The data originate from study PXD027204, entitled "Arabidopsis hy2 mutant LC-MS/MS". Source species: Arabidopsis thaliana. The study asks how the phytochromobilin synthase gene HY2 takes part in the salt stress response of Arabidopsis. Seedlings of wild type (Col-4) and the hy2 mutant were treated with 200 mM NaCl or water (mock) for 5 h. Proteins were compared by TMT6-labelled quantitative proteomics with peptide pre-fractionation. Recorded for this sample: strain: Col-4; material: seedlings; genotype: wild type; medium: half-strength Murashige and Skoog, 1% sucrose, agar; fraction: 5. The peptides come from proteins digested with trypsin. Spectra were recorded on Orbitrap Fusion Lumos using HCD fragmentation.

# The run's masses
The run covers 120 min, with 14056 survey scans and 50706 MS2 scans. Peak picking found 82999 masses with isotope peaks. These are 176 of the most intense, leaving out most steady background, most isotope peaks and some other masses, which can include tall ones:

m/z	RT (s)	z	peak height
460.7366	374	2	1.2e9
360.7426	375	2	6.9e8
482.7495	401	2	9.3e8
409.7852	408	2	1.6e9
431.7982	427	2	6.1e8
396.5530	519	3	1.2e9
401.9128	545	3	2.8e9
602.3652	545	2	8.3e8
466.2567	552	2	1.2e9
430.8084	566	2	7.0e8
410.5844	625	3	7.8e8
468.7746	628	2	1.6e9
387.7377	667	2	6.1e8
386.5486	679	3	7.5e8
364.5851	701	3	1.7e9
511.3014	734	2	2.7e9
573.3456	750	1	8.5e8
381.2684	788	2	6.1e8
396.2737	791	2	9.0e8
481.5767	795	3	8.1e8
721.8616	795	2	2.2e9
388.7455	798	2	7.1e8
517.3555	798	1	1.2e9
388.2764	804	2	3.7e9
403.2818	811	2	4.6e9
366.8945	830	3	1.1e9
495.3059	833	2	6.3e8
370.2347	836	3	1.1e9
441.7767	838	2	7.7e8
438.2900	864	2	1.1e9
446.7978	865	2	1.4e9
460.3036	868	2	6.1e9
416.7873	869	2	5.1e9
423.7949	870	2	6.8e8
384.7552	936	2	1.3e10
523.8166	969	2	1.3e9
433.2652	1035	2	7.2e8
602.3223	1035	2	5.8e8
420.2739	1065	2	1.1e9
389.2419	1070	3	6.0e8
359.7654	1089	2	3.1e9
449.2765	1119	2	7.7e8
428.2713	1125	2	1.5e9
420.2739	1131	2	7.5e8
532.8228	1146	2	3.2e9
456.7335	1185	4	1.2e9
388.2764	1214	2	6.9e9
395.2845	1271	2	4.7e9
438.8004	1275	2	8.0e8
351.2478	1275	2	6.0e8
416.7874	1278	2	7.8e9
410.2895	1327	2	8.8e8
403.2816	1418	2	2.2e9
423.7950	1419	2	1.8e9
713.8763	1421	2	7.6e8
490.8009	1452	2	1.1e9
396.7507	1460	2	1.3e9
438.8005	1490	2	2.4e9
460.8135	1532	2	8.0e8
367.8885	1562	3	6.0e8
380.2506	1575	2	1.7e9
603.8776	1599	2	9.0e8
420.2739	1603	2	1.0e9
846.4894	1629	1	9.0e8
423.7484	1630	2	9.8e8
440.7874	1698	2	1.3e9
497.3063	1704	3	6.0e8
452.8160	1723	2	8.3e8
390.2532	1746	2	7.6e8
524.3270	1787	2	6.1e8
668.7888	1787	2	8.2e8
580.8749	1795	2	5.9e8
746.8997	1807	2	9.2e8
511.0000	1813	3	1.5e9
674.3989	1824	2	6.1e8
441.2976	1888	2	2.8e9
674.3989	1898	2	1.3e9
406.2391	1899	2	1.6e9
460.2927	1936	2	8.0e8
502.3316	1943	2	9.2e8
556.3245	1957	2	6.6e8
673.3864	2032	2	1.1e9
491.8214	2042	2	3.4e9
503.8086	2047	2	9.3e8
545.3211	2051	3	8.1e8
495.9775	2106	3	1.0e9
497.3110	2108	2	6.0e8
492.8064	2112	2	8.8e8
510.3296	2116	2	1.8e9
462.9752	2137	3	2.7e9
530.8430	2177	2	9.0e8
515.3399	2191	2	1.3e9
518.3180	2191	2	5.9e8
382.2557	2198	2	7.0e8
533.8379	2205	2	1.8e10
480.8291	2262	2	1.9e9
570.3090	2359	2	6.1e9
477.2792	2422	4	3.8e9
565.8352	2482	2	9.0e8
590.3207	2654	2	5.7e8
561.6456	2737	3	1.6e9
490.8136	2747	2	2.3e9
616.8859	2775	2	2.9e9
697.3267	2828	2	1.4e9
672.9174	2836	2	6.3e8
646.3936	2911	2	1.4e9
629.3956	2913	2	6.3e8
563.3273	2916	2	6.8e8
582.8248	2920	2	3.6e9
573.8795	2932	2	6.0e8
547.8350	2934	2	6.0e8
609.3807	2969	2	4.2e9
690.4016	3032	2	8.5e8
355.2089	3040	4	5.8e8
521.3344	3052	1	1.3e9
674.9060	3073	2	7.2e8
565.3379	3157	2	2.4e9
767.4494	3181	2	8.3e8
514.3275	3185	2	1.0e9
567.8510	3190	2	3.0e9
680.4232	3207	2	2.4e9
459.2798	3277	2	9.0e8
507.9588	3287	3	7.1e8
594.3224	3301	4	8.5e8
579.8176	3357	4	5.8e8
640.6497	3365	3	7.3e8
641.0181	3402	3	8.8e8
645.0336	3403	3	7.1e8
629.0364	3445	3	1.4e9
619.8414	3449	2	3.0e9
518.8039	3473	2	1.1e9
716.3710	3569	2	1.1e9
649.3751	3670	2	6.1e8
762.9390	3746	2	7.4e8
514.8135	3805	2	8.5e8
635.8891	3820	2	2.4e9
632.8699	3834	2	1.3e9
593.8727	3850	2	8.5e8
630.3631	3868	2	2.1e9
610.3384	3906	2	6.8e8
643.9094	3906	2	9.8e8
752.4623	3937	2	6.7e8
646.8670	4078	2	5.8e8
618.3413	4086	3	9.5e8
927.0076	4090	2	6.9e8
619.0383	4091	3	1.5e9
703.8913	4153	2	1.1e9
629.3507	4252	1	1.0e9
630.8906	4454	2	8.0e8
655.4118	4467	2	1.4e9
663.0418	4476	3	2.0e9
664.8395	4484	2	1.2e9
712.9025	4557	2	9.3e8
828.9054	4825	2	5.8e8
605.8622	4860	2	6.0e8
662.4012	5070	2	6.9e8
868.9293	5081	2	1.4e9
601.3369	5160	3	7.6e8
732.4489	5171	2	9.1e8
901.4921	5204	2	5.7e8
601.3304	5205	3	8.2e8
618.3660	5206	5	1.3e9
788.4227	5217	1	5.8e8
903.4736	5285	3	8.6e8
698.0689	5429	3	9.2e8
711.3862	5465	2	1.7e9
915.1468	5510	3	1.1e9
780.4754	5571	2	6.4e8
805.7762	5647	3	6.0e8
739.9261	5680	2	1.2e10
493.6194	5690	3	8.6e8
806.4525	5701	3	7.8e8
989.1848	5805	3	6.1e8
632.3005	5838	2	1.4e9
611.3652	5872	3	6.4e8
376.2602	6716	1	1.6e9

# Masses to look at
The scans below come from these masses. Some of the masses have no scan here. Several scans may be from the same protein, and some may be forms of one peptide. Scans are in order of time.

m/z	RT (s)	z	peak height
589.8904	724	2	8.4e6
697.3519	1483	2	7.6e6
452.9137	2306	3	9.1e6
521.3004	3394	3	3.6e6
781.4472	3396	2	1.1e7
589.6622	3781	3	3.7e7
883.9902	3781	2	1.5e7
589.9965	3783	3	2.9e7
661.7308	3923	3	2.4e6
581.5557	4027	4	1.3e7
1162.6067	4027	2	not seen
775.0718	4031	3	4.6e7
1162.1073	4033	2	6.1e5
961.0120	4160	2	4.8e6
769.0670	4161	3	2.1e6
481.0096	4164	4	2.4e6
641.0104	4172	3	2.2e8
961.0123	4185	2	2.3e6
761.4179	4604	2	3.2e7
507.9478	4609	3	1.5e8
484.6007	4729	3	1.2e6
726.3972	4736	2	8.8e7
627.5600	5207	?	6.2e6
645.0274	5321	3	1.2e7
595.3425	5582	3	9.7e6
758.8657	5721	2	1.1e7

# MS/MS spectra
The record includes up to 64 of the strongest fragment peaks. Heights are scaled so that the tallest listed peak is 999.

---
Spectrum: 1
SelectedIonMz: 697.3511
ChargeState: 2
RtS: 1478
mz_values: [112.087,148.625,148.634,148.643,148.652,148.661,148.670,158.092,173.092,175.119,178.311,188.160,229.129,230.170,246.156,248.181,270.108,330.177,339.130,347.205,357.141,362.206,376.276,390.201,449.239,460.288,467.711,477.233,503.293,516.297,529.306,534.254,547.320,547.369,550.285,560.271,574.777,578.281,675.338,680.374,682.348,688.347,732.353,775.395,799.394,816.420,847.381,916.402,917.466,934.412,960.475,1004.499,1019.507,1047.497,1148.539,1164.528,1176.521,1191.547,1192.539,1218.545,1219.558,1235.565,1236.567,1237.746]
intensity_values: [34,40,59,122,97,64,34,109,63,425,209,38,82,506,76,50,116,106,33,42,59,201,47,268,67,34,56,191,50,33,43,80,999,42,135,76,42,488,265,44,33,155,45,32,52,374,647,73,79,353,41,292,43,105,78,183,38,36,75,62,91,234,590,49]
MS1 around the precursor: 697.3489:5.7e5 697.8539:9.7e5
Annotation: y1 at 175.119, y2 at 246.156, y3 at 347.205, y4 at 460.288, y5 at 547.320, y8 at 816.420, y9 at 917.466, y10 at 1004.499, b1 at 390.201, b2 at 477.233, b3 at 578.281, b4 at 675.338, b5 at 732.353, b6 at 847.381, b7 at 934.412, b8 at 1047.497, b9 at 1148.539, y1-NH3 at 158.092, y2-NH3 at 229.129, y3-NH3 at 330.177, y5-H2O at 529.306, y8-NH3 at 799.394, b3-H2O at 560.271, b7-H2O at 916.402, a1 at 362.206, a2 at 449.239, a3 at 550.285, a8 at 1019.507, prec-H2O 2+ at 688.347, internal TA at 173.092, internal PGD at 270.108, internal PGDS at 357.141, immonium R-NH3 at 112.087, intact tag at 230.170
Best match: [TMT6plex]-C[Carbamidomethyl]STPGDSLTAR
Confidence: 99%
Runners-up: n/a
Source protein: Thiohydroximate-O-sulfate sulfur/sulfate-lyase (nitrile-forming) NSP1 (NSP1, Q9SDM9) (or a close relative)

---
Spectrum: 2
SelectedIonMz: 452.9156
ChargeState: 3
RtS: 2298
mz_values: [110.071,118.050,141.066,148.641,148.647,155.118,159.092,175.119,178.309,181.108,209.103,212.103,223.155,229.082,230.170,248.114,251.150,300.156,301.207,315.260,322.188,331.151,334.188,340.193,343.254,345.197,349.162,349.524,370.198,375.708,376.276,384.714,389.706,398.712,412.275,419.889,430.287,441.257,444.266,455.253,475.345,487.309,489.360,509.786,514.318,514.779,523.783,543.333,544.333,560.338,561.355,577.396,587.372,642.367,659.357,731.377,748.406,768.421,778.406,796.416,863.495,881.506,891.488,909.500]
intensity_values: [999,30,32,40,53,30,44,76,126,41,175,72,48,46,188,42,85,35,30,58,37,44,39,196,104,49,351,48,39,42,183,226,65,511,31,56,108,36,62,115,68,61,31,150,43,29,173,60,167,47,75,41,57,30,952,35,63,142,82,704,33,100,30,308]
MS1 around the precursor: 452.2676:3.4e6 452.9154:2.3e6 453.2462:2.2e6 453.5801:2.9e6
Annotation: -
Best match: no reliable match

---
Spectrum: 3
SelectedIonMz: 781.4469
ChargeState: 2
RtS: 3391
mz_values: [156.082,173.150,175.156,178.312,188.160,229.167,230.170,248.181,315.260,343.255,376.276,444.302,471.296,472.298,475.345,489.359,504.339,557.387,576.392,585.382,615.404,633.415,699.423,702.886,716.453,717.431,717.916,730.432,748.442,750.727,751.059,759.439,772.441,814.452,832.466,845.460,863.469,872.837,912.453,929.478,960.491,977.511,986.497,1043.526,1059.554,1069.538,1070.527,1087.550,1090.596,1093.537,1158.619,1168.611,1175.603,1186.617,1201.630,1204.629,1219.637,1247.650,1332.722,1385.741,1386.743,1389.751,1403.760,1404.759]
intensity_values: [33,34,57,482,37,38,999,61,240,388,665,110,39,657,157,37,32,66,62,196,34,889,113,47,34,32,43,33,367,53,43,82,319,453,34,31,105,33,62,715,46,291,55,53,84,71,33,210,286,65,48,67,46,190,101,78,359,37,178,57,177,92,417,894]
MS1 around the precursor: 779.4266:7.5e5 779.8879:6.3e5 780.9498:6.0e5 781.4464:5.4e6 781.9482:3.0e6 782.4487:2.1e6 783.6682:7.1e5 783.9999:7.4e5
Annotation: y1 at 376.276, y2 at 475.345, y3 at 576.392, y4 at 633.415, y5 at 748.442, y6 at 863.469, y7 at 977.511, y8 at 1090.596, y9 at 1219.637, b1 at 343.255, b2 at 472.298, b3 at 585.382, b4 at 699.423, b5 at 814.452, b6 at 929.478, b7 at 986.497, b8 at 1087.550, b9 at 1186.617, y4-H2O at 615.404, y5-H2O at 730.432, y6-H2O at 845.460, y7-NH3 at 960.491, y9-H2O at 1201.630, b6-NH3 at 912.453, b8-H2O at 1069.538, b8-NH3 at 1070.527, b9-H2O at 1168.611, a1 at 315.260, a2 at 444.302, a3 at 557.387, a8 at 1059.554, a9 at 1158.619, prec-H2O 2+ at 772.441, intact tag at 230.170
Best match: [TMT6plex]-IELNDDGTVK[TMT6plex]
Confidence: 99%
Runners-up: n/a
Source protein: 15-cis-phytoene desaturase, chloroplastic/chromoplastic (PDS, Q07356)

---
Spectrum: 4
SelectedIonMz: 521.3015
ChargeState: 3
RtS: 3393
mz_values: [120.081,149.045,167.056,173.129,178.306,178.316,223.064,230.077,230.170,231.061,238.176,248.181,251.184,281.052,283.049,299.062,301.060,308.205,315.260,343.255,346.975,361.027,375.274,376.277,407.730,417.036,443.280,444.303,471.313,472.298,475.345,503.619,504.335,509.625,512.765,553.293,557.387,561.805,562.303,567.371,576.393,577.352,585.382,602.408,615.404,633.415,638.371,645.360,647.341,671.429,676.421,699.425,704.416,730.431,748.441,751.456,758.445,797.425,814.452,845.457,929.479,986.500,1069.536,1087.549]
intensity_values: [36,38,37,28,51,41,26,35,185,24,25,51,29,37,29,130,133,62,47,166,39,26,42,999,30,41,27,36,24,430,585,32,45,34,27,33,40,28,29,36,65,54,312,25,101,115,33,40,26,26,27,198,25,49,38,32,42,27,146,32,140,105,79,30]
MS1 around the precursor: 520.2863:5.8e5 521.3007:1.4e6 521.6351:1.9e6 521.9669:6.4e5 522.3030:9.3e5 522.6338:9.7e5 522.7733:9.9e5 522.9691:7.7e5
The same neutral mass as scan 3, in a different charge state and at about the same time. Shared peaks include scan 3's b6, b7, b8, y1, y2, y3, y4 and y5.
Annotation: y1 at 376.277, y2 at 475.345, y2 2+ at 238.176, y3 at 576.393, y4 at 633.415, y5 at 748.441, b1 at 343.255, b2 at 472.298, b3 at 585.382, b4 at 699.425, b5 at 814.452, b6 at 929.479, b7 at 986.500, b8 at 1087.549, y4-H2O at 615.404, y4-H2O 2+ at 308.205, y5-H2O at 730.431, y6-H2O at 845.457, b3-H2O at 567.371, b5-NH3 at 797.425, b8-H2O at 1069.536, a1 at 315.260, a2 at 444.303, a3 at 557.387, a4 at 671.429, internal ND at 230.077, internal DD at 231.061, intact tag at 230.170
Best match: [TMT6plex]-IELNDDGTVK[TMT6plex]
Confidence: 99%
Runners-up: n/a
Source protein: 15-cis-phytoene desaturase, chloroplastic/chromoplastic (PDS, Q07356)

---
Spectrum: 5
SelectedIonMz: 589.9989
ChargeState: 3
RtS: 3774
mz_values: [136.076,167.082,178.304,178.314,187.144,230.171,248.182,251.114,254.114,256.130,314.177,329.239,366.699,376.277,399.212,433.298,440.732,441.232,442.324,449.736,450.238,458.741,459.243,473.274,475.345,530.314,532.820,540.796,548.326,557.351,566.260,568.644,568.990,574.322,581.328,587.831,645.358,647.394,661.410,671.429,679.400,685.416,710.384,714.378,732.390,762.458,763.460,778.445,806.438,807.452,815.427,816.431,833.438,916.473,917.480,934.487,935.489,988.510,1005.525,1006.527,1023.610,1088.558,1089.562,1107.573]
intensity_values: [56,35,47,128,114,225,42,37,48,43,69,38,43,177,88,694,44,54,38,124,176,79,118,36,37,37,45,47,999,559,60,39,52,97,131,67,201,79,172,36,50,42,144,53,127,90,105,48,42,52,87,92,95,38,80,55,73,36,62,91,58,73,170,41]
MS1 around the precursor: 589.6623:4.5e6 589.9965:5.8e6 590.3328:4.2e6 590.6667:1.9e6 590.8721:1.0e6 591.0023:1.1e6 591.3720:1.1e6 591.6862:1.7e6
Annotation: y1 at 376.277, y2 at 433.298, y3 at 548.326, y4 at 661.410, y5 at 762.458, b2 at 473.274, b3 at 574.322, b4 at 645.358, b5 at 732.390, b6 at 833.438, b7 at 934.487, b8 at 1005.525, y3-H2O at 530.314, b5-H2O at 714.378, b6-H2O at 815.427, b7-H2O at 916.473, b9-H2O at 1088.558, intact tag at 230.171, y5 M+1 at 763.460, b6-H2O M+1 at 816.431, b7-H2O M+1 at 917.480, b7 M+1 at 935.489, b8 M+1 at 1006.527, b9-H2O M+1 at 1089.562
Best match: [TMT6plex]-GWTASTTATIDGK[TMT6plex] picked at isotope +1
Confidence: 99%
Runners-up: n/a
Source protein: Thiohydroximate-O-sulfate sulfur/sulfate-lyase (nitrile-forming) NSP1 (NSP1, Q9SDM9)

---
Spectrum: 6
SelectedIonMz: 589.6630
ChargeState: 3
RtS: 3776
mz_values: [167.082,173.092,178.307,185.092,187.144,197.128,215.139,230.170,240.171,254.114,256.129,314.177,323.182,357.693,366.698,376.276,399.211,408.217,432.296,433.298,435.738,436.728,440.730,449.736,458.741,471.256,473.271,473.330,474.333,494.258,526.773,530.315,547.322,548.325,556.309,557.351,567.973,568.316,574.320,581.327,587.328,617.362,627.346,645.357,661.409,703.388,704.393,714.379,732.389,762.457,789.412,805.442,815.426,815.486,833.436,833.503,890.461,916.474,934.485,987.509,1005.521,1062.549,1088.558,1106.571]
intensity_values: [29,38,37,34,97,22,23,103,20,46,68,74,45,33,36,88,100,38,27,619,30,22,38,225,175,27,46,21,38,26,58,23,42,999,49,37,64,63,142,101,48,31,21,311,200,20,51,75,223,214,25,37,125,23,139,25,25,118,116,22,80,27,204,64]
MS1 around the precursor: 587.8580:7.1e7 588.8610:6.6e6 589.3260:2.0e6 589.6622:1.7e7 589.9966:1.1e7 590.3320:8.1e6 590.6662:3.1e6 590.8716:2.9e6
Annotation: y1 at 376.276, y2 at 433.298, y3 at 548.325, y4 at 661.409, y5 at 762.457, b2 at 473.271, b3 at 574.320, b4 at 645.357, b5 at 732.389, b6 at 833.436, b7 at 934.485, b8 at 1005.521, b9 at 1106.571, y3-H2O at 530.315, y6-H2O at 815.486, b3-H2O at 556.309, b4-H2O at 627.346, b5-H2O at 714.379, b6-H2O at 815.426, b7-H2O at 916.474, b8-H2O at 987.509, b9-H2O at 1088.558, a4 at 617.362, a5 at 704.393, a6 at 805.442, internal TA at 173.092, internal TI-CO at 187.144, internal TI-H2O at 197.128, internal TI at 215.139, intact tag at 230.170
Best match: [TMT6plex]-GWTASTTATIDGK[TMT6plex]
Confidence: 99%
Runners-up: n/a
Source protein: Thiohydroximate-O-sulfate sulfur/sulfate-lyase (nitrile-forming) NSP1 (NSP1, Q9SDM9)

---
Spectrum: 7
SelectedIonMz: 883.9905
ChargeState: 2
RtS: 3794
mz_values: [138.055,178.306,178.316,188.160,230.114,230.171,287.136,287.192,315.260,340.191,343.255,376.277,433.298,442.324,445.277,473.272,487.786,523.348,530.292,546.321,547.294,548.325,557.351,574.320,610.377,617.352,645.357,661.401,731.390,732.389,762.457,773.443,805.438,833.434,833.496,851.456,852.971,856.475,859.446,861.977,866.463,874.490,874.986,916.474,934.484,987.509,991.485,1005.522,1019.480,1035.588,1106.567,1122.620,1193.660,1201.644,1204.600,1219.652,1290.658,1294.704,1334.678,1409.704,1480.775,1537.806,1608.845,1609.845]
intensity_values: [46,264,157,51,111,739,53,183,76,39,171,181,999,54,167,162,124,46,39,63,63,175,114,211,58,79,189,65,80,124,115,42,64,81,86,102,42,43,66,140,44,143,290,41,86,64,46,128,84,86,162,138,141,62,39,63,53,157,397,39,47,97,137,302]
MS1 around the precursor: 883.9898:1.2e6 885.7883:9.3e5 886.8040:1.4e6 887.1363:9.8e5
The same neutral mass as scan 6, at another charge and at about the same time. The peaks in common include that scan's b6, b7, b8, b9, y1, y2, y3 and y5.
Annotation: y1 at 376.277, y2 at 433.298, y3 at 548.325, y5 at 762.457, y6 at 833.496, y8 at 1035.588, y9 at 1122.620, y10 at 1193.660, y11 at 1294.704, y12 at 1480.775, b1 at 287.192, b2 at 473.272, b3 at 574.320, b4 at 645.357, b5 at 732.389, b6 at 833.434, b7 at 934.484, b8 at 1005.522, b9 at 1106.567, b10 at 1219.652, b11 at 1334.678, b7-H2O at 916.474, b8-H2O at 987.509, b10-H2O at 1201.644, a2 at 445.277, a3 at 546.321, a6 at 805.438, prec-H2O 2+ at 874.986, intact tag at 230.171
Best match: [TMT6plex]-GWTASTTATIDGK[TMT6plex]
Confidence: 99%
Runners-up: n/a
Source protein: Thiohydroximate-O-sulfate sulfur/sulfate-lyase (nitrile-forming) NSP1 (NSP1, Q9SDM9)

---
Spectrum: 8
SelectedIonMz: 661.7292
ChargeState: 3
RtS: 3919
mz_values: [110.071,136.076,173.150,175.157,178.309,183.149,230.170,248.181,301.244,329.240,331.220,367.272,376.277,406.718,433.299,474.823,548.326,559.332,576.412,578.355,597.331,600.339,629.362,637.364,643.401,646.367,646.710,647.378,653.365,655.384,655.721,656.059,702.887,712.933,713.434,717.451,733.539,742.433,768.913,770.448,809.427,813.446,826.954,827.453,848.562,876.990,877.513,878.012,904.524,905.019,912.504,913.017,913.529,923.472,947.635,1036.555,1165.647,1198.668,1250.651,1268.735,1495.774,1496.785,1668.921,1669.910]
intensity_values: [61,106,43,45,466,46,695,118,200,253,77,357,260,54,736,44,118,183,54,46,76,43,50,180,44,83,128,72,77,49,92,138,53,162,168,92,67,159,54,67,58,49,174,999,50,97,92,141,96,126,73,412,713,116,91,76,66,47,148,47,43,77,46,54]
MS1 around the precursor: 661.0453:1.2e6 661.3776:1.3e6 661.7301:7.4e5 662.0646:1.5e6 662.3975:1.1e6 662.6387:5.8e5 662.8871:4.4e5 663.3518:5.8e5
Annotation: y1 at 376.277, y2 at 733.539, y2 2+ at 367.272, y3 at 848.562, y4 at 947.635, y8 2+ at 712.933, y9 2+ at 770.448, b1 at 331.220, b3 at 559.332, b4 at 646.367, b5 at 809.427, b6 at 923.472, b7 at 1036.555, b9 at 1250.651, prec-NH3 3+ at 656.059, immonium Y at 136.076, intact tag at 230.170, y8 2+ M+1 at 713.434
Best match: [TMT6plex]-TLDSYNIVDK[TMT6plex]K[TMT6plex]
Confidence: 99%
Runners-up: n/a
Source protein: Thiohydroximate-O-sulfate sulfur/sulfate-lyase (nitrile-forming) NSP1 (NSP1, Q9SDM9) (or a close relative)

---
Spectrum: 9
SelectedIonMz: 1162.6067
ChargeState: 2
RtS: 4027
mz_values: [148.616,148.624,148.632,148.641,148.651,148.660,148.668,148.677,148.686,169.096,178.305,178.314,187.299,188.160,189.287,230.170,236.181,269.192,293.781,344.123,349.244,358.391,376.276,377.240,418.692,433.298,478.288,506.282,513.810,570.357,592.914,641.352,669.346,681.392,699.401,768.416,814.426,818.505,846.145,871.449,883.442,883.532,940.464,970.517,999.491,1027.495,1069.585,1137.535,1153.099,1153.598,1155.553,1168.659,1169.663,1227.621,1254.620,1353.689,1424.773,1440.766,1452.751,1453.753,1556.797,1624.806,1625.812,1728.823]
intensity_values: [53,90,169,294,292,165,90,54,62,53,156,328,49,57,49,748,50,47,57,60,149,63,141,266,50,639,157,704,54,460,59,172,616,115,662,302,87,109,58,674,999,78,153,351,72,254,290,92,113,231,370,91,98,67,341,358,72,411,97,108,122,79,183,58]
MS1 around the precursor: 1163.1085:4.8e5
Annotation: y1 at 376.276, y2 at 433.298, y3 at 570.357, y4 at 699.401, y5 at 814.426, y6 at 871.449, y7 at 970.517, y8 at 1069.585, y9 at 1168.659, y12 at 1440.766, b1 at 377.240, b2 at 506.282, b3 at 669.346, b4 at 768.416, b5 at 883.442, b6 at 940.464, b7 at 1027.495, b8 at 1155.553, b9 at 1254.620, b10 at 1353.689, b11 at 1452.751, b13 at 1624.806, y4-H2O at 681.392, b8-H2O at 1137.535, a1 at 349.244, a2 at 478.288, a3 at 641.352, a11 at 1424.773, prec-H2O 2+ at 1153.099, prec-NH3 2+ at 1153.598, intact tag at 230.170, y9 M+1 at 1169.663, b11 M+1 at 1453.753, b13 M+1 at 1625.812
Best match: [TMT6plex]-FEYVN[Deamidated]GSQVVVGDEHGK[TMT6plex] picked at isotope +1
Confidence: 90%
Runners-up: n/a
Source protein: Thiohydroximate-O-sulfate sulfur/sulfate-lyase (nitrile-forming) NSP1 (NSP1, Q9SDM9) (or a close relative)

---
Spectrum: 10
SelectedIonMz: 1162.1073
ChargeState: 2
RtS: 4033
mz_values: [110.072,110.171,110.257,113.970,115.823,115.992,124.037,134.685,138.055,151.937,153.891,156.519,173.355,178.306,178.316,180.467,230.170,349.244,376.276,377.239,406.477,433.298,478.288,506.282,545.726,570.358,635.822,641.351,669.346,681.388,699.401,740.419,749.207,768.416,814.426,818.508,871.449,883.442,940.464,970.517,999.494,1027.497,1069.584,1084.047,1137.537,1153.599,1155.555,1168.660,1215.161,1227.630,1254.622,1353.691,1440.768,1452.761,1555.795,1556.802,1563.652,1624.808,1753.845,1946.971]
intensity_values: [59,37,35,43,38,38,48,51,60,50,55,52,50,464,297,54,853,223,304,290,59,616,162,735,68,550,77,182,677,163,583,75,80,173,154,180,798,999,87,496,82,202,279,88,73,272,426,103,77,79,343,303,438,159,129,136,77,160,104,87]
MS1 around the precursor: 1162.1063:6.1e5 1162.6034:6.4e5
Annotation: y1 at 376.276, y2 at 433.298, y3 at 570.358, y4 at 699.401, y5 at 814.426, y6 at 871.449, y7 at 970.517, y8 at 1069.584, y9 at 1168.660, y12 at 1440.768, y13 at 1555.795, y16 at 1946.971, b1 at 377.239, b2 at 506.282, b3 at 669.346, b4 at 768.416, b5 at 883.442, b6 at 940.464, b7 at 1027.497, b8 at 1155.555, b9 at 1254.622, b10 at 1353.691, b11 at 1452.761, b13 at 1624.808, b14 at 1753.845, y4-H2O at 681.388, b8-H2O at 1137.537, a1 at 349.244, a2 at 478.288, a3 at 641.351, a4 at 740.419, a7 at 999.494, prec-NH3 2+ at 1153.599, immonium H at 110.072, intact tag at 230.170, y13 M+1 at 1556.802
Best match: [TMT6plex]-FEYVN[Deamidated]GSQVVVGDEHGK[TMT6plex]
Confidence: 99%
Runners-up: n/a
Source protein: Thiohydroximate-O-sulfate sulfur/sulfate-lyase (nitrile-forming) NSP1 (NSP1, Q9SDM9) (or a close relative)

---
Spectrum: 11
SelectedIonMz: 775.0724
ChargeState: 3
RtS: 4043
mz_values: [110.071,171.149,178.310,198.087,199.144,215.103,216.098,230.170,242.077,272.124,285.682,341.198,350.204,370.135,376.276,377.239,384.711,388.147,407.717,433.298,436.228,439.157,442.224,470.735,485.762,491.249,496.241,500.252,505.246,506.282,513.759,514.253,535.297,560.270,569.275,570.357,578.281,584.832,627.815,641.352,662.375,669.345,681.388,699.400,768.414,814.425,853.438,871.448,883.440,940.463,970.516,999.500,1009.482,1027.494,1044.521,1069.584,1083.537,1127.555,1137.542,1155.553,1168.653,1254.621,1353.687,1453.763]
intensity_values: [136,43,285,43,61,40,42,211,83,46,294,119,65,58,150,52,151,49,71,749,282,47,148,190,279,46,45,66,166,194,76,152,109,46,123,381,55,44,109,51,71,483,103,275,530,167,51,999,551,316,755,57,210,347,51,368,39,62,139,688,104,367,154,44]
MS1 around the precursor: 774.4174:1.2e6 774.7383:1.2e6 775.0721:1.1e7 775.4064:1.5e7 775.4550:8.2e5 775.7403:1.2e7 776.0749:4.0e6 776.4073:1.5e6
Same neutral mass as scan 10, in a different charge state and at about the same time. Shared peaks include scan 10's y2, y3, y4, y5, y6, y7, y8 and y9.
Annotation: y1 at 376.276, y2 at 433.298, y3 at 570.357, y3 2+ at 285.682, y4 at 699.400, y4 2+ at 350.204, y5 at 814.425, y5 2+ at 407.717, y6 at 871.448, y6 2+ at 436.228, y7 at 970.516, y7 2+ at 485.762, y8 at 1069.584, y8 2+ at 535.297, y9 at 1168.653, y9 2+ at 584.832, b1 at 377.239, b2 at 506.282, b3 at 669.345, b4 at 768.414, b5 at 883.440, b6 at 940.463, b7 at 1027.494, b8 at 1155.553, b9 at 1254.621, b10 at 1353.687, y4-H2O at 681.388, y4-H2O 2+ at 341.198, y6-H2O at 853.438, b7-H2O at 1009.482, b8-H2O at 1137.542, a3 at 641.352, a7 at 999.500, a8 at 1127.555, internal VV-CO at 171.149, internal SQ-H2O at 198.087, internal VV at 199.144, internal VN[Deamidated] at 215.103, internal SQ at 216.098, internal VN[Deamidated]G at 272.124, internal N[Deamidated]GSQ at 388.147, internal GDEH at 439.157, immonium H at 110.071, intact tag at 230.170
Best match: [TMT6plex]-FEYVN[Deamidated]GSQVVVGDEHGK[TMT6plex]
Confidence: 99%
Runners-up: n/a
Source protein: Thiohydroximate-O-sulfate sulfur/sulfate-lyase (nitrile-forming) NSP1 (NSP1, Q9SDM9) (or a close relative)

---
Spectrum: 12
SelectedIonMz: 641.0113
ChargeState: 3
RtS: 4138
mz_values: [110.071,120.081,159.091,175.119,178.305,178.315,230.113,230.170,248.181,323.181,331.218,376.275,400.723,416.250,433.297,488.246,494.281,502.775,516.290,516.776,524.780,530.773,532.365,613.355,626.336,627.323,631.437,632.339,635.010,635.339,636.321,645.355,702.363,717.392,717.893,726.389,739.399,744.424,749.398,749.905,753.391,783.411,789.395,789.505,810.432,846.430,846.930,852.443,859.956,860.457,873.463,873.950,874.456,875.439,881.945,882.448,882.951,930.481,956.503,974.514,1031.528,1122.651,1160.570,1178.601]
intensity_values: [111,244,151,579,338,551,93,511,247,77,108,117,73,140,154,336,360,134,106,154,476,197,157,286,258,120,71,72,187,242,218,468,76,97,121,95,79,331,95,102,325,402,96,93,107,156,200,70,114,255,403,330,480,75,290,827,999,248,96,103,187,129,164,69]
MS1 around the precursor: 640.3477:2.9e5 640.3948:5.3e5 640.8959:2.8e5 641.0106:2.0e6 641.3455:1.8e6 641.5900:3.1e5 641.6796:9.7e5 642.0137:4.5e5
Annotation: y1 at 175.119, y4 at 488.246, y7 2+ at 400.723, y9 2+ at 524.780, y13 2+ at 753.391, b1 at 416.250, b3 at 645.355, b4 at 744.424, b5 at 873.463, b6 at 974.514, b8 at 1178.601, b10 2+ at 717.392, b13 2+ at 873.950, y5-H2O at 626.336, y5-NH3 at 627.323, y6-NH3 at 726.389, y7-NH3 at 783.411, y8-NH3 at 930.481, y9-NH3 at 1031.528, y10-NH3 at 1160.570, b6-H2O at 956.503, prec-H2O 3+ at 635.010, prec-NH3 3+ at 635.339, internal TQ at 230.113, immonium F at 120.081, immonium W at 159.091, intact tag at 230.170, b10 2+ M+1 at 717.893, b13 2+ M+1 at 874.456
Best match: [TMT6plex]-WTQVETFGVRPSER
Confidence: 99%
Runners-up: n/a
Source protein: Thiohydroximate-O-sulfate sulfur/sulfate-lyase (nitrile-forming) NSP1 (NSP1, Q9SDM9) (or a close relative)

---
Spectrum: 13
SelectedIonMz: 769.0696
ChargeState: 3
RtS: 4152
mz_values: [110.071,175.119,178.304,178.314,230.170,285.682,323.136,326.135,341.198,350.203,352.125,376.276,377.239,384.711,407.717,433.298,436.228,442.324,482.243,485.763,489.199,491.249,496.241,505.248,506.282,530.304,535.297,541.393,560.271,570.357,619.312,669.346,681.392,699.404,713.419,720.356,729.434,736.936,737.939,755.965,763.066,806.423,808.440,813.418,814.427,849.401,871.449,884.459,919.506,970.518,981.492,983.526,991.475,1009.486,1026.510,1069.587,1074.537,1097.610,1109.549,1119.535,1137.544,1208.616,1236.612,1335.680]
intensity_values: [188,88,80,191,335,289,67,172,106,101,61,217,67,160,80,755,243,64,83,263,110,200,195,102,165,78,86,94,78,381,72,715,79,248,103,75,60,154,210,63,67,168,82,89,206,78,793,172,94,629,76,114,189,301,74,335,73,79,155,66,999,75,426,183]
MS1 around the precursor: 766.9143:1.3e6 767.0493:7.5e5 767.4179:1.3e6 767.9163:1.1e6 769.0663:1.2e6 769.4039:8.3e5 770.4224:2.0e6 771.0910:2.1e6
Compared with scan 11, this peptide measures about 18.01 Da lighter. The peaks in common include that scan's y5, y5 2+, y6, y6 2+, y7, y7 2+, y8 and y8 2+. Moved by the same mass: that scan's b7 to 1009.486, b8 to 1137.544, b9 to 1236.612, b10 to 1335.680.
Annotation: y1 at 376.276, y2 at 433.298, y3 at 570.357, y3 2+ at 285.682, y4 at 699.404, y4 2+ at 350.203, y5 at 814.427, y5 2+ at 407.717, y6 at 871.449, y6 2+ at 436.228, y7 at 970.518, y7 2+ at 485.763, y8 at 1069.587, y8 2+ at 535.297, b1 at 377.239, b2 at 506.282, b3 at 669.346, b7 at 1009.486, b8 at 1137.544, b9 at 1236.612, b10 at 1335.680, y4-H2O at 681.392, y4-H2O 2+ at 341.198, b7-H2O at 991.475, b8-H2O at 1119.535, a7 at 981.492, a8 at 1109.549, a9 at 1208.616, prec-H2O 3+ at 763.066, internal EYVN[Ammonia-loss] at 489.199, immonium H at 110.071, intact tag at 230.170
Best match: [TMT6plex]-FEYVN[Ammonia-loss]GSQVVVGDEHGK[TMT6plex]
Confidence: 70%
Runners-up: n/a
Source protein: Thiohydroximate-O-sulfate sulfur/sulfate-lyase (nitrile-forming) NSP1 (NSP1, Q9SDM9) (or a close relative), if the peptide is right

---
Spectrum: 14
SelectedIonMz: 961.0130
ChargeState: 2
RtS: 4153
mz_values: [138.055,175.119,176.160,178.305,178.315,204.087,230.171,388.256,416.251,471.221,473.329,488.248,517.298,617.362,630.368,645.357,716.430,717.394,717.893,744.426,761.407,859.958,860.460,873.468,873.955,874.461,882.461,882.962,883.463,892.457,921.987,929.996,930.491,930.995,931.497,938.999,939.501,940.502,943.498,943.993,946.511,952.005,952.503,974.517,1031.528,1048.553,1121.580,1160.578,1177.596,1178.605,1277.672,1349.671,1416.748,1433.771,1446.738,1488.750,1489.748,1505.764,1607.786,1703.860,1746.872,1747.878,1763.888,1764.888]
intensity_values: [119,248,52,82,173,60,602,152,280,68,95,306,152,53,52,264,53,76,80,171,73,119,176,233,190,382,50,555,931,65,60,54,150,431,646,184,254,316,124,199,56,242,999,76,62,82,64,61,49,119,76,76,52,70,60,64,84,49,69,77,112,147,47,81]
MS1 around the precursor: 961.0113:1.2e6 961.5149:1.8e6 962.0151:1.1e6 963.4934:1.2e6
Same neutral mass as scan 12, in a different charge state and at about the same time. Recurring here: that scan's b4, b5, b6, b8, b10 2+, b13 2+, y1 and y4.
Annotation: y1 at 175.119, y4 at 488.248, y9 at 1048.553, y10 at 1177.596, y13 at 1505.764, b1 at 416.251, b2 at 517.298, b3 at 645.357, b4 at 744.426, b5 at 873.468, b6 at 974.517, b7 at 1121.580, b8 at 1178.605, b9 at 1277.672, b10 at 1433.771, b10 2+ at 717.394, b13 2+ at 873.955, y4-NH3 at 471.221, y9-NH3 at 1031.528, y13-NH3 at 1488.750, b10-NH3 at 1416.748, a1 at 388.256, a3 at 617.362, a4 at 716.430, prec-H2O 2+ at 952.005, prec-NH3 2+ at 952.503, intact tag at 230.171, b10 2+ M+1 at 717.893, b13 2+ M+1 at 874.461, y13-NH3 M+1 at 1489.748
Best match: [TMT6plex]-WTQVETFGVRPSER
Confidence: 99%
Runners-up: n/a
Source protein: Thiohydroximate-O-sulfate sulfur/sulfate-lyase (nitrile-forming) NSP1 (NSP1, Q9SDM9) (or a close relative)

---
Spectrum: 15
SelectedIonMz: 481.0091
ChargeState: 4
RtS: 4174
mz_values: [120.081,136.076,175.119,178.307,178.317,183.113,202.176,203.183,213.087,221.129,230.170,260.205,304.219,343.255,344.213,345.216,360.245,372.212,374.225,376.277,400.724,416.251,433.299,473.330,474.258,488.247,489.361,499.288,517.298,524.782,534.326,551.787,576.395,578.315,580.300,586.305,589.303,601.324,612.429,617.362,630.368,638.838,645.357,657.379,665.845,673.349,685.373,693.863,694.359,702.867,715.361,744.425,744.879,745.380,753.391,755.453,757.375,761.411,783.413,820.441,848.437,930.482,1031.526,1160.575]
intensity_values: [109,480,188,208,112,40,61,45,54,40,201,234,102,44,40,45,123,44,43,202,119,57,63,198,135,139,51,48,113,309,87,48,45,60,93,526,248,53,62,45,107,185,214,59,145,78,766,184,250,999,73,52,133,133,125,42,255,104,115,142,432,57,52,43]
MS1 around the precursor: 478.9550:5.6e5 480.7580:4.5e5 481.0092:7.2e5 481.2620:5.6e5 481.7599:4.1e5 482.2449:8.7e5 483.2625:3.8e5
The same neutral mass as scan 14, at another charge and at about the same time. Recurring here: scan 14's b1, b2, b3, b4, y1 and y4.
Annotation: y1 at 175.119, y4 at 488.247, y6 2+ at 372.212, y7 2+ at 400.724, y8 2+ at 474.258, y9 2+ at 524.782, y10 2+ at 589.303, y11 2+ at 638.838, y12 2+ at 702.867, y13 2+ at 753.391, b1 at 416.251, b2 at 517.298, b3 at 645.357, b4 at 744.425, y7-NH3 at 783.413, y8-NH3 at 930.482, y9-NH3 at 1031.526, y10-H2O 2+ at 580.300, y12-H2O 2+ at 693.863, y12-NH3 2+ at 694.359, y13-NH3 2+ at 744.879, b2-H2O at 499.288, a3 at 617.362, immonium F at 120.081, intact tag at 230.170, y13-NH3 2+ M+1 at 745.380
Best match: [TMT6plex]-WTQVETFGVRPSER
Confidence: 99%
Runners-up: n/a
Source protein: Thiohydroximate-O-sulfate sulfur/sulfate-lyase (nitrile-forming) NSP1 (NSP1, Q9SDM9) (or a close relative)

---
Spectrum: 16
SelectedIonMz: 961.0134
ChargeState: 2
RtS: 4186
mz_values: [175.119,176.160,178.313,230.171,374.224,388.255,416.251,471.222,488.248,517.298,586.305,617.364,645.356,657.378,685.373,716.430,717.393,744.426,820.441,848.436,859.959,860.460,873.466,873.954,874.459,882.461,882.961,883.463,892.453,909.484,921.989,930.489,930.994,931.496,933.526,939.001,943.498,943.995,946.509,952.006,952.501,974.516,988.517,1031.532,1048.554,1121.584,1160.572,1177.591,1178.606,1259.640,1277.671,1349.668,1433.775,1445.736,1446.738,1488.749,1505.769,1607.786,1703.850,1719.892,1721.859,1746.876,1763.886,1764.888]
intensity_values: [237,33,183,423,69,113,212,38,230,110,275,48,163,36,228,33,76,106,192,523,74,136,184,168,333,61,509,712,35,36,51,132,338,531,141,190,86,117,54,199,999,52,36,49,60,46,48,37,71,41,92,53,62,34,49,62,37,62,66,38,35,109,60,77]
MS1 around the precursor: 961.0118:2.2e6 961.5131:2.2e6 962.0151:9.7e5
The same neutral mass as scan 12, at another charge. Recurring here: scan 12's b4, b5, b6, b8, b10 2+, b13 2+, y1 and y4.
Annotation: y1 at 175.119, y4 at 488.248, y9 at 1048.554, y10 at 1177.591, y13 at 1505.769, b1 at 416.251, b2 at 517.298, b3 at 645.356, b4 at 744.426, b5 at 873.466, b6 at 974.516, b7 at 1121.584, b8 at 1178.606, b9 at 1277.671, b10 at 1433.775, b10 2+ at 717.393, b13 2+ at 873.954, y4-NH3 at 471.222, y8-NH3 at 930.489, y9-NH3 at 1031.532, y13-NH3 at 1488.749, a1 at 388.255, a3 at 617.364, a4 at 716.430, prec-H2O 2+ at 952.006, prec-NH3 2+ at 952.501, intact tag at 230.171, b13 2+ M+1 at 874.459
Best match: [TMT6plex]-WTQVETFGVRPSER
Confidence: 99%
Runners-up: n/a
Source protein: Thiohydroximate-O-sulfate sulfur/sulfate-lyase (nitrile-forming) NSP1 (NSP1, Q9SDM9) (or a close relative)

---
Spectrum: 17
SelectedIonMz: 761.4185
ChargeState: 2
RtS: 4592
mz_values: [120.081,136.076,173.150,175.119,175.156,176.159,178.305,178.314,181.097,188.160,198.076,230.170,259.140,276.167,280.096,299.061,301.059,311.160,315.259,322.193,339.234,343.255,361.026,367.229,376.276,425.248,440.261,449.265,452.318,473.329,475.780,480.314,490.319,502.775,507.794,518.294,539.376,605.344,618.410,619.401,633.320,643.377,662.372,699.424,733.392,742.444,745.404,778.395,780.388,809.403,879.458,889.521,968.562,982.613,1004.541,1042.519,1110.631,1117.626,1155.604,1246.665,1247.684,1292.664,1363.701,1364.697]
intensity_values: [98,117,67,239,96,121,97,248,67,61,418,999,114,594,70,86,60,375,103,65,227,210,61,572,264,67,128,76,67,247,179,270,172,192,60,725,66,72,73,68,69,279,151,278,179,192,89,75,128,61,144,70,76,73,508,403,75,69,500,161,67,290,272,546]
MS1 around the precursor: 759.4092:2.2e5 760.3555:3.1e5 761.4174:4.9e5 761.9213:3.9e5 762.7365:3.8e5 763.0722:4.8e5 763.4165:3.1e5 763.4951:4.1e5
Annotation: y1 at 175.119, y2 at 276.167, y4 at 518.294, y5 at 633.320, y6 at 780.388, y7 at 879.458, y8 at 1042.519, y9 at 1155.604, b1 at 367.229, b2 at 480.314, b3 at 643.377, b4 at 742.444, b5 at 889.521, b6 at 1004.541, b6 2+ at 502.775, b7 at 1117.626, b8 at 1246.665, y2-NH3 at 259.140, a1 at 339.234, a2 at 452.318, immonium F at 120.081, immonium Y at 136.076, intact tag at 230.170
Best match: [TMT6plex]-HLYVFDLETR
Confidence: 99%
Runners-up: n/a
Source protein: Thiohydroximate-O-sulfate sulfur/sulfate-lyase (nitrile-forming) NSP1 (NSP1, Q9SDM9) (or a close relative)

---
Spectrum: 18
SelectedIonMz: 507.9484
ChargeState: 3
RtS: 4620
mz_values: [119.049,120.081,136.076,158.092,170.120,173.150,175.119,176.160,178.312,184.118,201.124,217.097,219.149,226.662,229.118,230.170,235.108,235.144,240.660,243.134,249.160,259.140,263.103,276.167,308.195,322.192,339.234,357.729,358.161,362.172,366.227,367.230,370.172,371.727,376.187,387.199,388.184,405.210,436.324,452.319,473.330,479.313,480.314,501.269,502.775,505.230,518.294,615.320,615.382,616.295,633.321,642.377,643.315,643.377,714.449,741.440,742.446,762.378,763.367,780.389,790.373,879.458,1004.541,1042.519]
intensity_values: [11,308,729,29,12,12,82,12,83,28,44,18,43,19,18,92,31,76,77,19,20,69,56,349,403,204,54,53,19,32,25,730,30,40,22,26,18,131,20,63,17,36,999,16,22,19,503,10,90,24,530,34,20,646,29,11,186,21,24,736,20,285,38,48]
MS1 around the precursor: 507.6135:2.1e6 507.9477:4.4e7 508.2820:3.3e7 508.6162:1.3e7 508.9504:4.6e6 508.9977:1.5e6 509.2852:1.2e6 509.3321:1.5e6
The same neutral mass as scan 17, in a different charge state and at about the same time. Recurring here: scan 17's b6 2+, y1, y2, y4, y5, y6, y7 and y8.
Annotation: y1 at 175.119, y2 at 276.167, y3 at 405.210, y4 at 518.294, y5 at 633.321, y6 at 780.389, y7 at 879.458, y8 at 1042.519, b1 at 367.230, b1 2+ at 184.118, b2 at 480.314, b2 2+ at 240.660, b3 at 643.377, b3 2+ at 322.192, b4 at 742.446, b4 2+ at 371.727, b6 at 1004.541, b6 2+ at 502.775, y1-NH3 at 158.092, y2-NH3 at 259.140, y3-H2O at 387.199, y3-NH3 at 388.184, y4-NH3 at 501.269, y5-NH3 at 616.295, y6-H2O at 762.378, y6-NH3 at 763.367, a1 at 339.234, a2 at 452.319, a3 at 615.382, a4 at 714.449, internal DL-CO at 201.124, internal DL at 229.118, internal FD-CO at 235.108, internal LE at 243.134, internal FD at 263.103, internal DLE at 358.161, internal VFD at 362.172, internal FDL at 376.187, internal FDLE at 505.230, immonium F at 120.081, immonium Y at 136.076, intact tag at 230.170
Best match: [TMT6plex]-HLYVFDLETR
Confidence: 99%
Runners-up: n/a
Source protein: Thiohydroximate-O-sulfate sulfur/sulfate-lyase (nitrile-forming) NSP1 (NSP1, Q9SDM9) (or a close relative)

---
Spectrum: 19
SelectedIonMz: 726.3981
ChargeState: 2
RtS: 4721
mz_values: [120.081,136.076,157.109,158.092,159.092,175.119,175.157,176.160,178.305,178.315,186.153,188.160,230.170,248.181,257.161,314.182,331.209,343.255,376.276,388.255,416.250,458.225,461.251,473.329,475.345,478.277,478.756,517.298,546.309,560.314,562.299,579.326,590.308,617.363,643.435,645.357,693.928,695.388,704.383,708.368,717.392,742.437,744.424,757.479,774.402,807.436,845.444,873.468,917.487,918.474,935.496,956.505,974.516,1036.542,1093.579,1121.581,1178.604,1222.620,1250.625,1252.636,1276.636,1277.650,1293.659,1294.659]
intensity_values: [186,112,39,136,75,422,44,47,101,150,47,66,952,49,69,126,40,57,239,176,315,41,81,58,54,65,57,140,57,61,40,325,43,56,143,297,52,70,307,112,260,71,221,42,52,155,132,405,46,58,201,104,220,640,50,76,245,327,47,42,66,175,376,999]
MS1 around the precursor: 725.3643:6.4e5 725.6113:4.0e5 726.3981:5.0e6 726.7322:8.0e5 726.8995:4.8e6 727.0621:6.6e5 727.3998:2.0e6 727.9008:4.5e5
Against scan 15, this peptide measures about 469.23 Da lighter. Shared peaks include that scan's b1, b2, b3, b4 and y1.
Annotation: y1 at 175.119, y3 at 331.209, y4 at 478.277, y5 at 579.326, y6 at 708.368, y7 at 807.436, y8 at 935.496, y9 at 1036.542, b1 at 416.250, b2 at 517.298, b3 at 645.357, b4 at 744.424, b5 at 873.468, b6 at 974.516, b7 at 1121.581, b8 at 1178.604, y1-H2O at 157.109, y1-NH3 at 158.092, y2-NH3 at 257.161, y3-NH3 at 314.182, y4-NH3 at 461.251, y5-NH3 at 562.299, y8-H2O at 917.487, y8-NH3 at 918.474, b6-H2O at 956.505, a1 at 388.255, a3 at 617.363, prec-H2O 2+ at 717.392, internal TQVE at 458.225, immonium F at 120.081, immonium W at 159.092, intact tag at 230.170
Best match: [TMT6plex]-WTQVETFGVR
Confidence: 99%
Runners-up: n/a
Source protein: Thiohydroximate-O-sulfate sulfur/sulfate-lyase (nitrile-forming) NSP1 (NSP1, Q9SDM9) (or a close relative)

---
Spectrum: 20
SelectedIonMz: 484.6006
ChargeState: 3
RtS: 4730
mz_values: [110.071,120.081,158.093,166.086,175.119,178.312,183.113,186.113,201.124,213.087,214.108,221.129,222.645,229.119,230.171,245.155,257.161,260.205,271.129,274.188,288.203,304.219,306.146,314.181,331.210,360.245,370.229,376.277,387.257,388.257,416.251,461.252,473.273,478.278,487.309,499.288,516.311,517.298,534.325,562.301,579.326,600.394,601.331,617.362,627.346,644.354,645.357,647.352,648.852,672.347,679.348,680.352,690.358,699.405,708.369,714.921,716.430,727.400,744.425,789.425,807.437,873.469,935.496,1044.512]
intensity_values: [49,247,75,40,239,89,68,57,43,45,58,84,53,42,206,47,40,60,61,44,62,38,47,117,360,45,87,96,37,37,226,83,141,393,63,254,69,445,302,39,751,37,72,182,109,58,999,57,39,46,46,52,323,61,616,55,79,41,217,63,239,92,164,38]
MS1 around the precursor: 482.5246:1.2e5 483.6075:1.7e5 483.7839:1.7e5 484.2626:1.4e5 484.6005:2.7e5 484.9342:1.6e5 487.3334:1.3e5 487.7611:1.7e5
The same neutral mass as scan 19, in a different charge state and at about the same time. The peaks in common include scan 19's b5, y1, y3, y4, y5, y6, y7 and y8.
Annotation: y1 at 175.119, y2 at 274.188, y3 at 331.210, y4 at 478.278, y5 at 579.326, y6 at 708.369, y7 at 807.437, y8 at 935.496, b1 at 416.251, b2 at 517.298, b3 at 645.357, b4 at 744.425, b5 at 873.469, y1-NH3 at 158.093, y2-NH3 at 257.161, y3-NH3 at 314.181, y4-NH3 at 461.252, y5-NH3 at 562.301, y6-H2O at 690.358, y7-H2O at 789.425, b2-H2O at 499.288, b3-H2O at 627.346, b4-NH3 at 727.400, a1 at 388.257, a3 at 617.362, a4 at 716.430, internal VE-CO at 201.124, internal VE at 229.119, internal TFG at 306.146, immonium F at 120.081, intact tag at 230.171
Best match: [TMT6plex]-WTQVETFGVR
Confidence: 99%
Runners-up: n/a
Source protein: Thiohydroximate-O-sulfate sulfur/sulfate-lyase (nitrile-forming) NSP1 (NSP1, Q9SDM9) (or a close relative)

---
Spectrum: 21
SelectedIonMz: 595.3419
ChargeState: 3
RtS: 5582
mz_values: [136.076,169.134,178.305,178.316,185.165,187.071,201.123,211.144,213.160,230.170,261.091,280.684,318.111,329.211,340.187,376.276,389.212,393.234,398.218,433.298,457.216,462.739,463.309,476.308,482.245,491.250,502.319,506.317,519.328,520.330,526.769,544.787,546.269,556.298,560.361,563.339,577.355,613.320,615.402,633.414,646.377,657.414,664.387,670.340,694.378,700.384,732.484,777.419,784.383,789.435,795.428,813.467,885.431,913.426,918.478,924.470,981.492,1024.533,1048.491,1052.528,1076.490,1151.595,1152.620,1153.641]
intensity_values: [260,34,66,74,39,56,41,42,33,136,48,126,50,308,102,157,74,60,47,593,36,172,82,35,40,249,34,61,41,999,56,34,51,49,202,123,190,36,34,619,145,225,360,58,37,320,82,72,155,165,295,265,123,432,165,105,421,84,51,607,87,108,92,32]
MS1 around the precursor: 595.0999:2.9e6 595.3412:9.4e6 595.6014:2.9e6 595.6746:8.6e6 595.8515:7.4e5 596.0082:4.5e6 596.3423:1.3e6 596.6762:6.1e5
Annotation: y1 at 376.276, y2 at 433.298, y3 at 520.330, y4 at 633.414, y5 at 732.484, b1 at 393.234, b2 at 506.317, b3 at 577.355, b4 at 664.387, b5 at 795.428, b6 at 924.470, b7 at 981.492, b8 at 1052.528, b9 at 1151.595, y3-H2O at 502.319, y4-H2O at 615.402, b4-H2O at 646.377, b5-H2O at 777.419, a8 at 1024.533, internal VL-CO at 185.165, internal EG at 187.071, internal LS at 201.123, internal VL at 213.160, internal ME at 261.091, internal MEG at 318.111, immonium Y at 136.076, intact tag at 230.170
Best match: [TMT6plex]-YLASMEGAVLSGK[TMT6plex]
Confidence: 99%
Runners-up: n/a
Source protein: 15-cis-phytoene desaturase, chloroplastic/chromoplastic (PDS, Q07356)
Probable co-eluting peptide: [TMT6plex]-GLANDLPLELTGTPVPPSK[TMT6plex], 4+, precursor 595.10. Ions: y2 at 463.309, y3 at 560.361, y4 at 657.414, b5 at 700.384, b6 at 813.467

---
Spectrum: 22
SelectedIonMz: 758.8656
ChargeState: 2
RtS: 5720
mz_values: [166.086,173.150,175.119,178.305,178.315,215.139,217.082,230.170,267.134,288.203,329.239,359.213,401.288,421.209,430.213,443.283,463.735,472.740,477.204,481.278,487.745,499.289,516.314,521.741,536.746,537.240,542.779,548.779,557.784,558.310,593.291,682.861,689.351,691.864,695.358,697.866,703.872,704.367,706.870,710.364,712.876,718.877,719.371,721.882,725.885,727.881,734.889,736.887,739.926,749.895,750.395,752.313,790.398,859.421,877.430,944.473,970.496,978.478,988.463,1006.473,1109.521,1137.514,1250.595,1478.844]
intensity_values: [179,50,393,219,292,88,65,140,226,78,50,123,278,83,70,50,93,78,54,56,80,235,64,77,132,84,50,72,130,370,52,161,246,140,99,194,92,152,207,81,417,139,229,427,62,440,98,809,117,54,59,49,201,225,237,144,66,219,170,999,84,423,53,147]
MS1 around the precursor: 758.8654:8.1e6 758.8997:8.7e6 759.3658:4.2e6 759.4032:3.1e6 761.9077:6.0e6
Annotation: y1 at 166.086, y2 at 267.134, b1 at 329.239, b2 at 443.283, b3 at 558.310, b4 at 689.351, b5 at 790.398, b6 at 877.430, b7 at 1006.473, b8 at 1137.514, b9 at 1250.595, b6-H2O at 859.421, b7-H2O at 988.463, a7 at 978.478, a8 at 1109.521, intact tag at 230.170
Best match: [TMT6plex]-VNDMTSEMITF
Confidence: 99%
Runners-up: n/a
Source protein: Thiohydroximate-O-sulfate sulfur/sulfate-lyase (nitrile-forming) NSP1 (NSP1, Q9SDM9)

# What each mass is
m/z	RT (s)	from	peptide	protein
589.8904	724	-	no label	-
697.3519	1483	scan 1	[TMT6plex]-C[Carbamidomethyl]STPGDSLTAR	NSP1 (or a close relative)
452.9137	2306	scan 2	no label	-
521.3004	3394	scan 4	[TMT6plex]-IELNDDGTVK[TMT6plex]	PDS
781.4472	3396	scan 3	[TMT6plex]-IELNDDGTVK[TMT6plex]	PDS
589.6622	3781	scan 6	[TMT6plex]-GWTASTTATIDGK[TMT6plex]	NSP1
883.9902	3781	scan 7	[TMT6plex]-GWTASTTATIDGK[TMT6plex]	NSP1
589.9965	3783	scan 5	[TMT6plex]-GWTASTTATIDGK[TMT6plex] picked at isotope +1	NSP1
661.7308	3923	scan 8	[TMT6plex]-TLDSYNIVDK[TMT6plex]K[TMT6plex]	NSP1 (or a close relative)
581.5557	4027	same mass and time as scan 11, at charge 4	[TMT6plex]-FEYVN[Deamidated]GSQVVVGDEHGK[TMT6plex]	NSP1 (or a close relative)
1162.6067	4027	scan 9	[TMT6plex]-FEYVN[Deamidated]GSQVVVGDEHGK[TMT6plex] picked at isotope +1	NSP1 (or a close relative)
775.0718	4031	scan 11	[TMT6plex]-FEYVN[Deamidated]GSQVVVGDEHGK[TMT6plex]	NSP1 (or a close relative)
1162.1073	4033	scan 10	[TMT6plex]-FEYVN[Deamidated]GSQVVVGDEHGK[TMT6plex]	NSP1 (or a close relative)
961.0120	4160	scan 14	[TMT6plex]-WTQVETFGVRPSER	NSP1 (or a close relative)
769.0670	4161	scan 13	[TMT6plex]-FEYVN[Ammonia-loss]GSQVVVGDEHGK[TMT6plex] (uncertain)	NSP1 (or a close relative), if the peptide is right
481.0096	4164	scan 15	[TMT6plex]-WTQVETFGVRPSER	NSP1 (or a close relative)
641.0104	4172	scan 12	[TMT6plex]-WTQVETFGVRPSER	NSP1 (or a close relative)
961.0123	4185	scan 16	[TMT6plex]-WTQVETFGVRPSER	NSP1 (or a close relative)
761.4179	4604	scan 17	[TMT6plex]-HLYVFDLETR	NSP1 (or a close relative)
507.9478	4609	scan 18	[TMT6plex]-HLYVFDLETR	NSP1 (or a close relative)
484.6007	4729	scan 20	[TMT6plex]-WTQVETFGVR	NSP1 (or a close relative)
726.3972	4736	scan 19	[TMT6plex]-WTQVETFGVR	NSP1 (or a close relative)
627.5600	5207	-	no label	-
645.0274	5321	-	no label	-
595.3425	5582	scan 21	[TMT6plex]-YLASMEGAVLSGK[TMT6plex]	PDS
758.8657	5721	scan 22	[TMT6plex]-VNDMTSEMITF	NSP1

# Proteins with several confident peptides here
- Scans 1, 5, 6, 7, 8, 9, 10, 11, 12, 14, 15, 16, 17, 18, 19, 20 and 22: 8 peptides of Thiohydroximate-O-sulfate sulfur/sulfate-lyase (nitrile-forming) NSP1 (NSP1, Q9SDM9). These scans cover residues 41-57, 84-94, 194-203, 295-305, 309-319, 355-368 and 431-443 of its 470 residues. 6 of the peptides could also come from a close relative. Scan 13 may belong here too.
- Scans 3, 4 and 21: 2 peptides of 15-cis-phytoene desaturase, chloroplastic/chromoplastic (PDS, Q07356). These scans cover residues 333-342 and 525-537 of its 566 residues.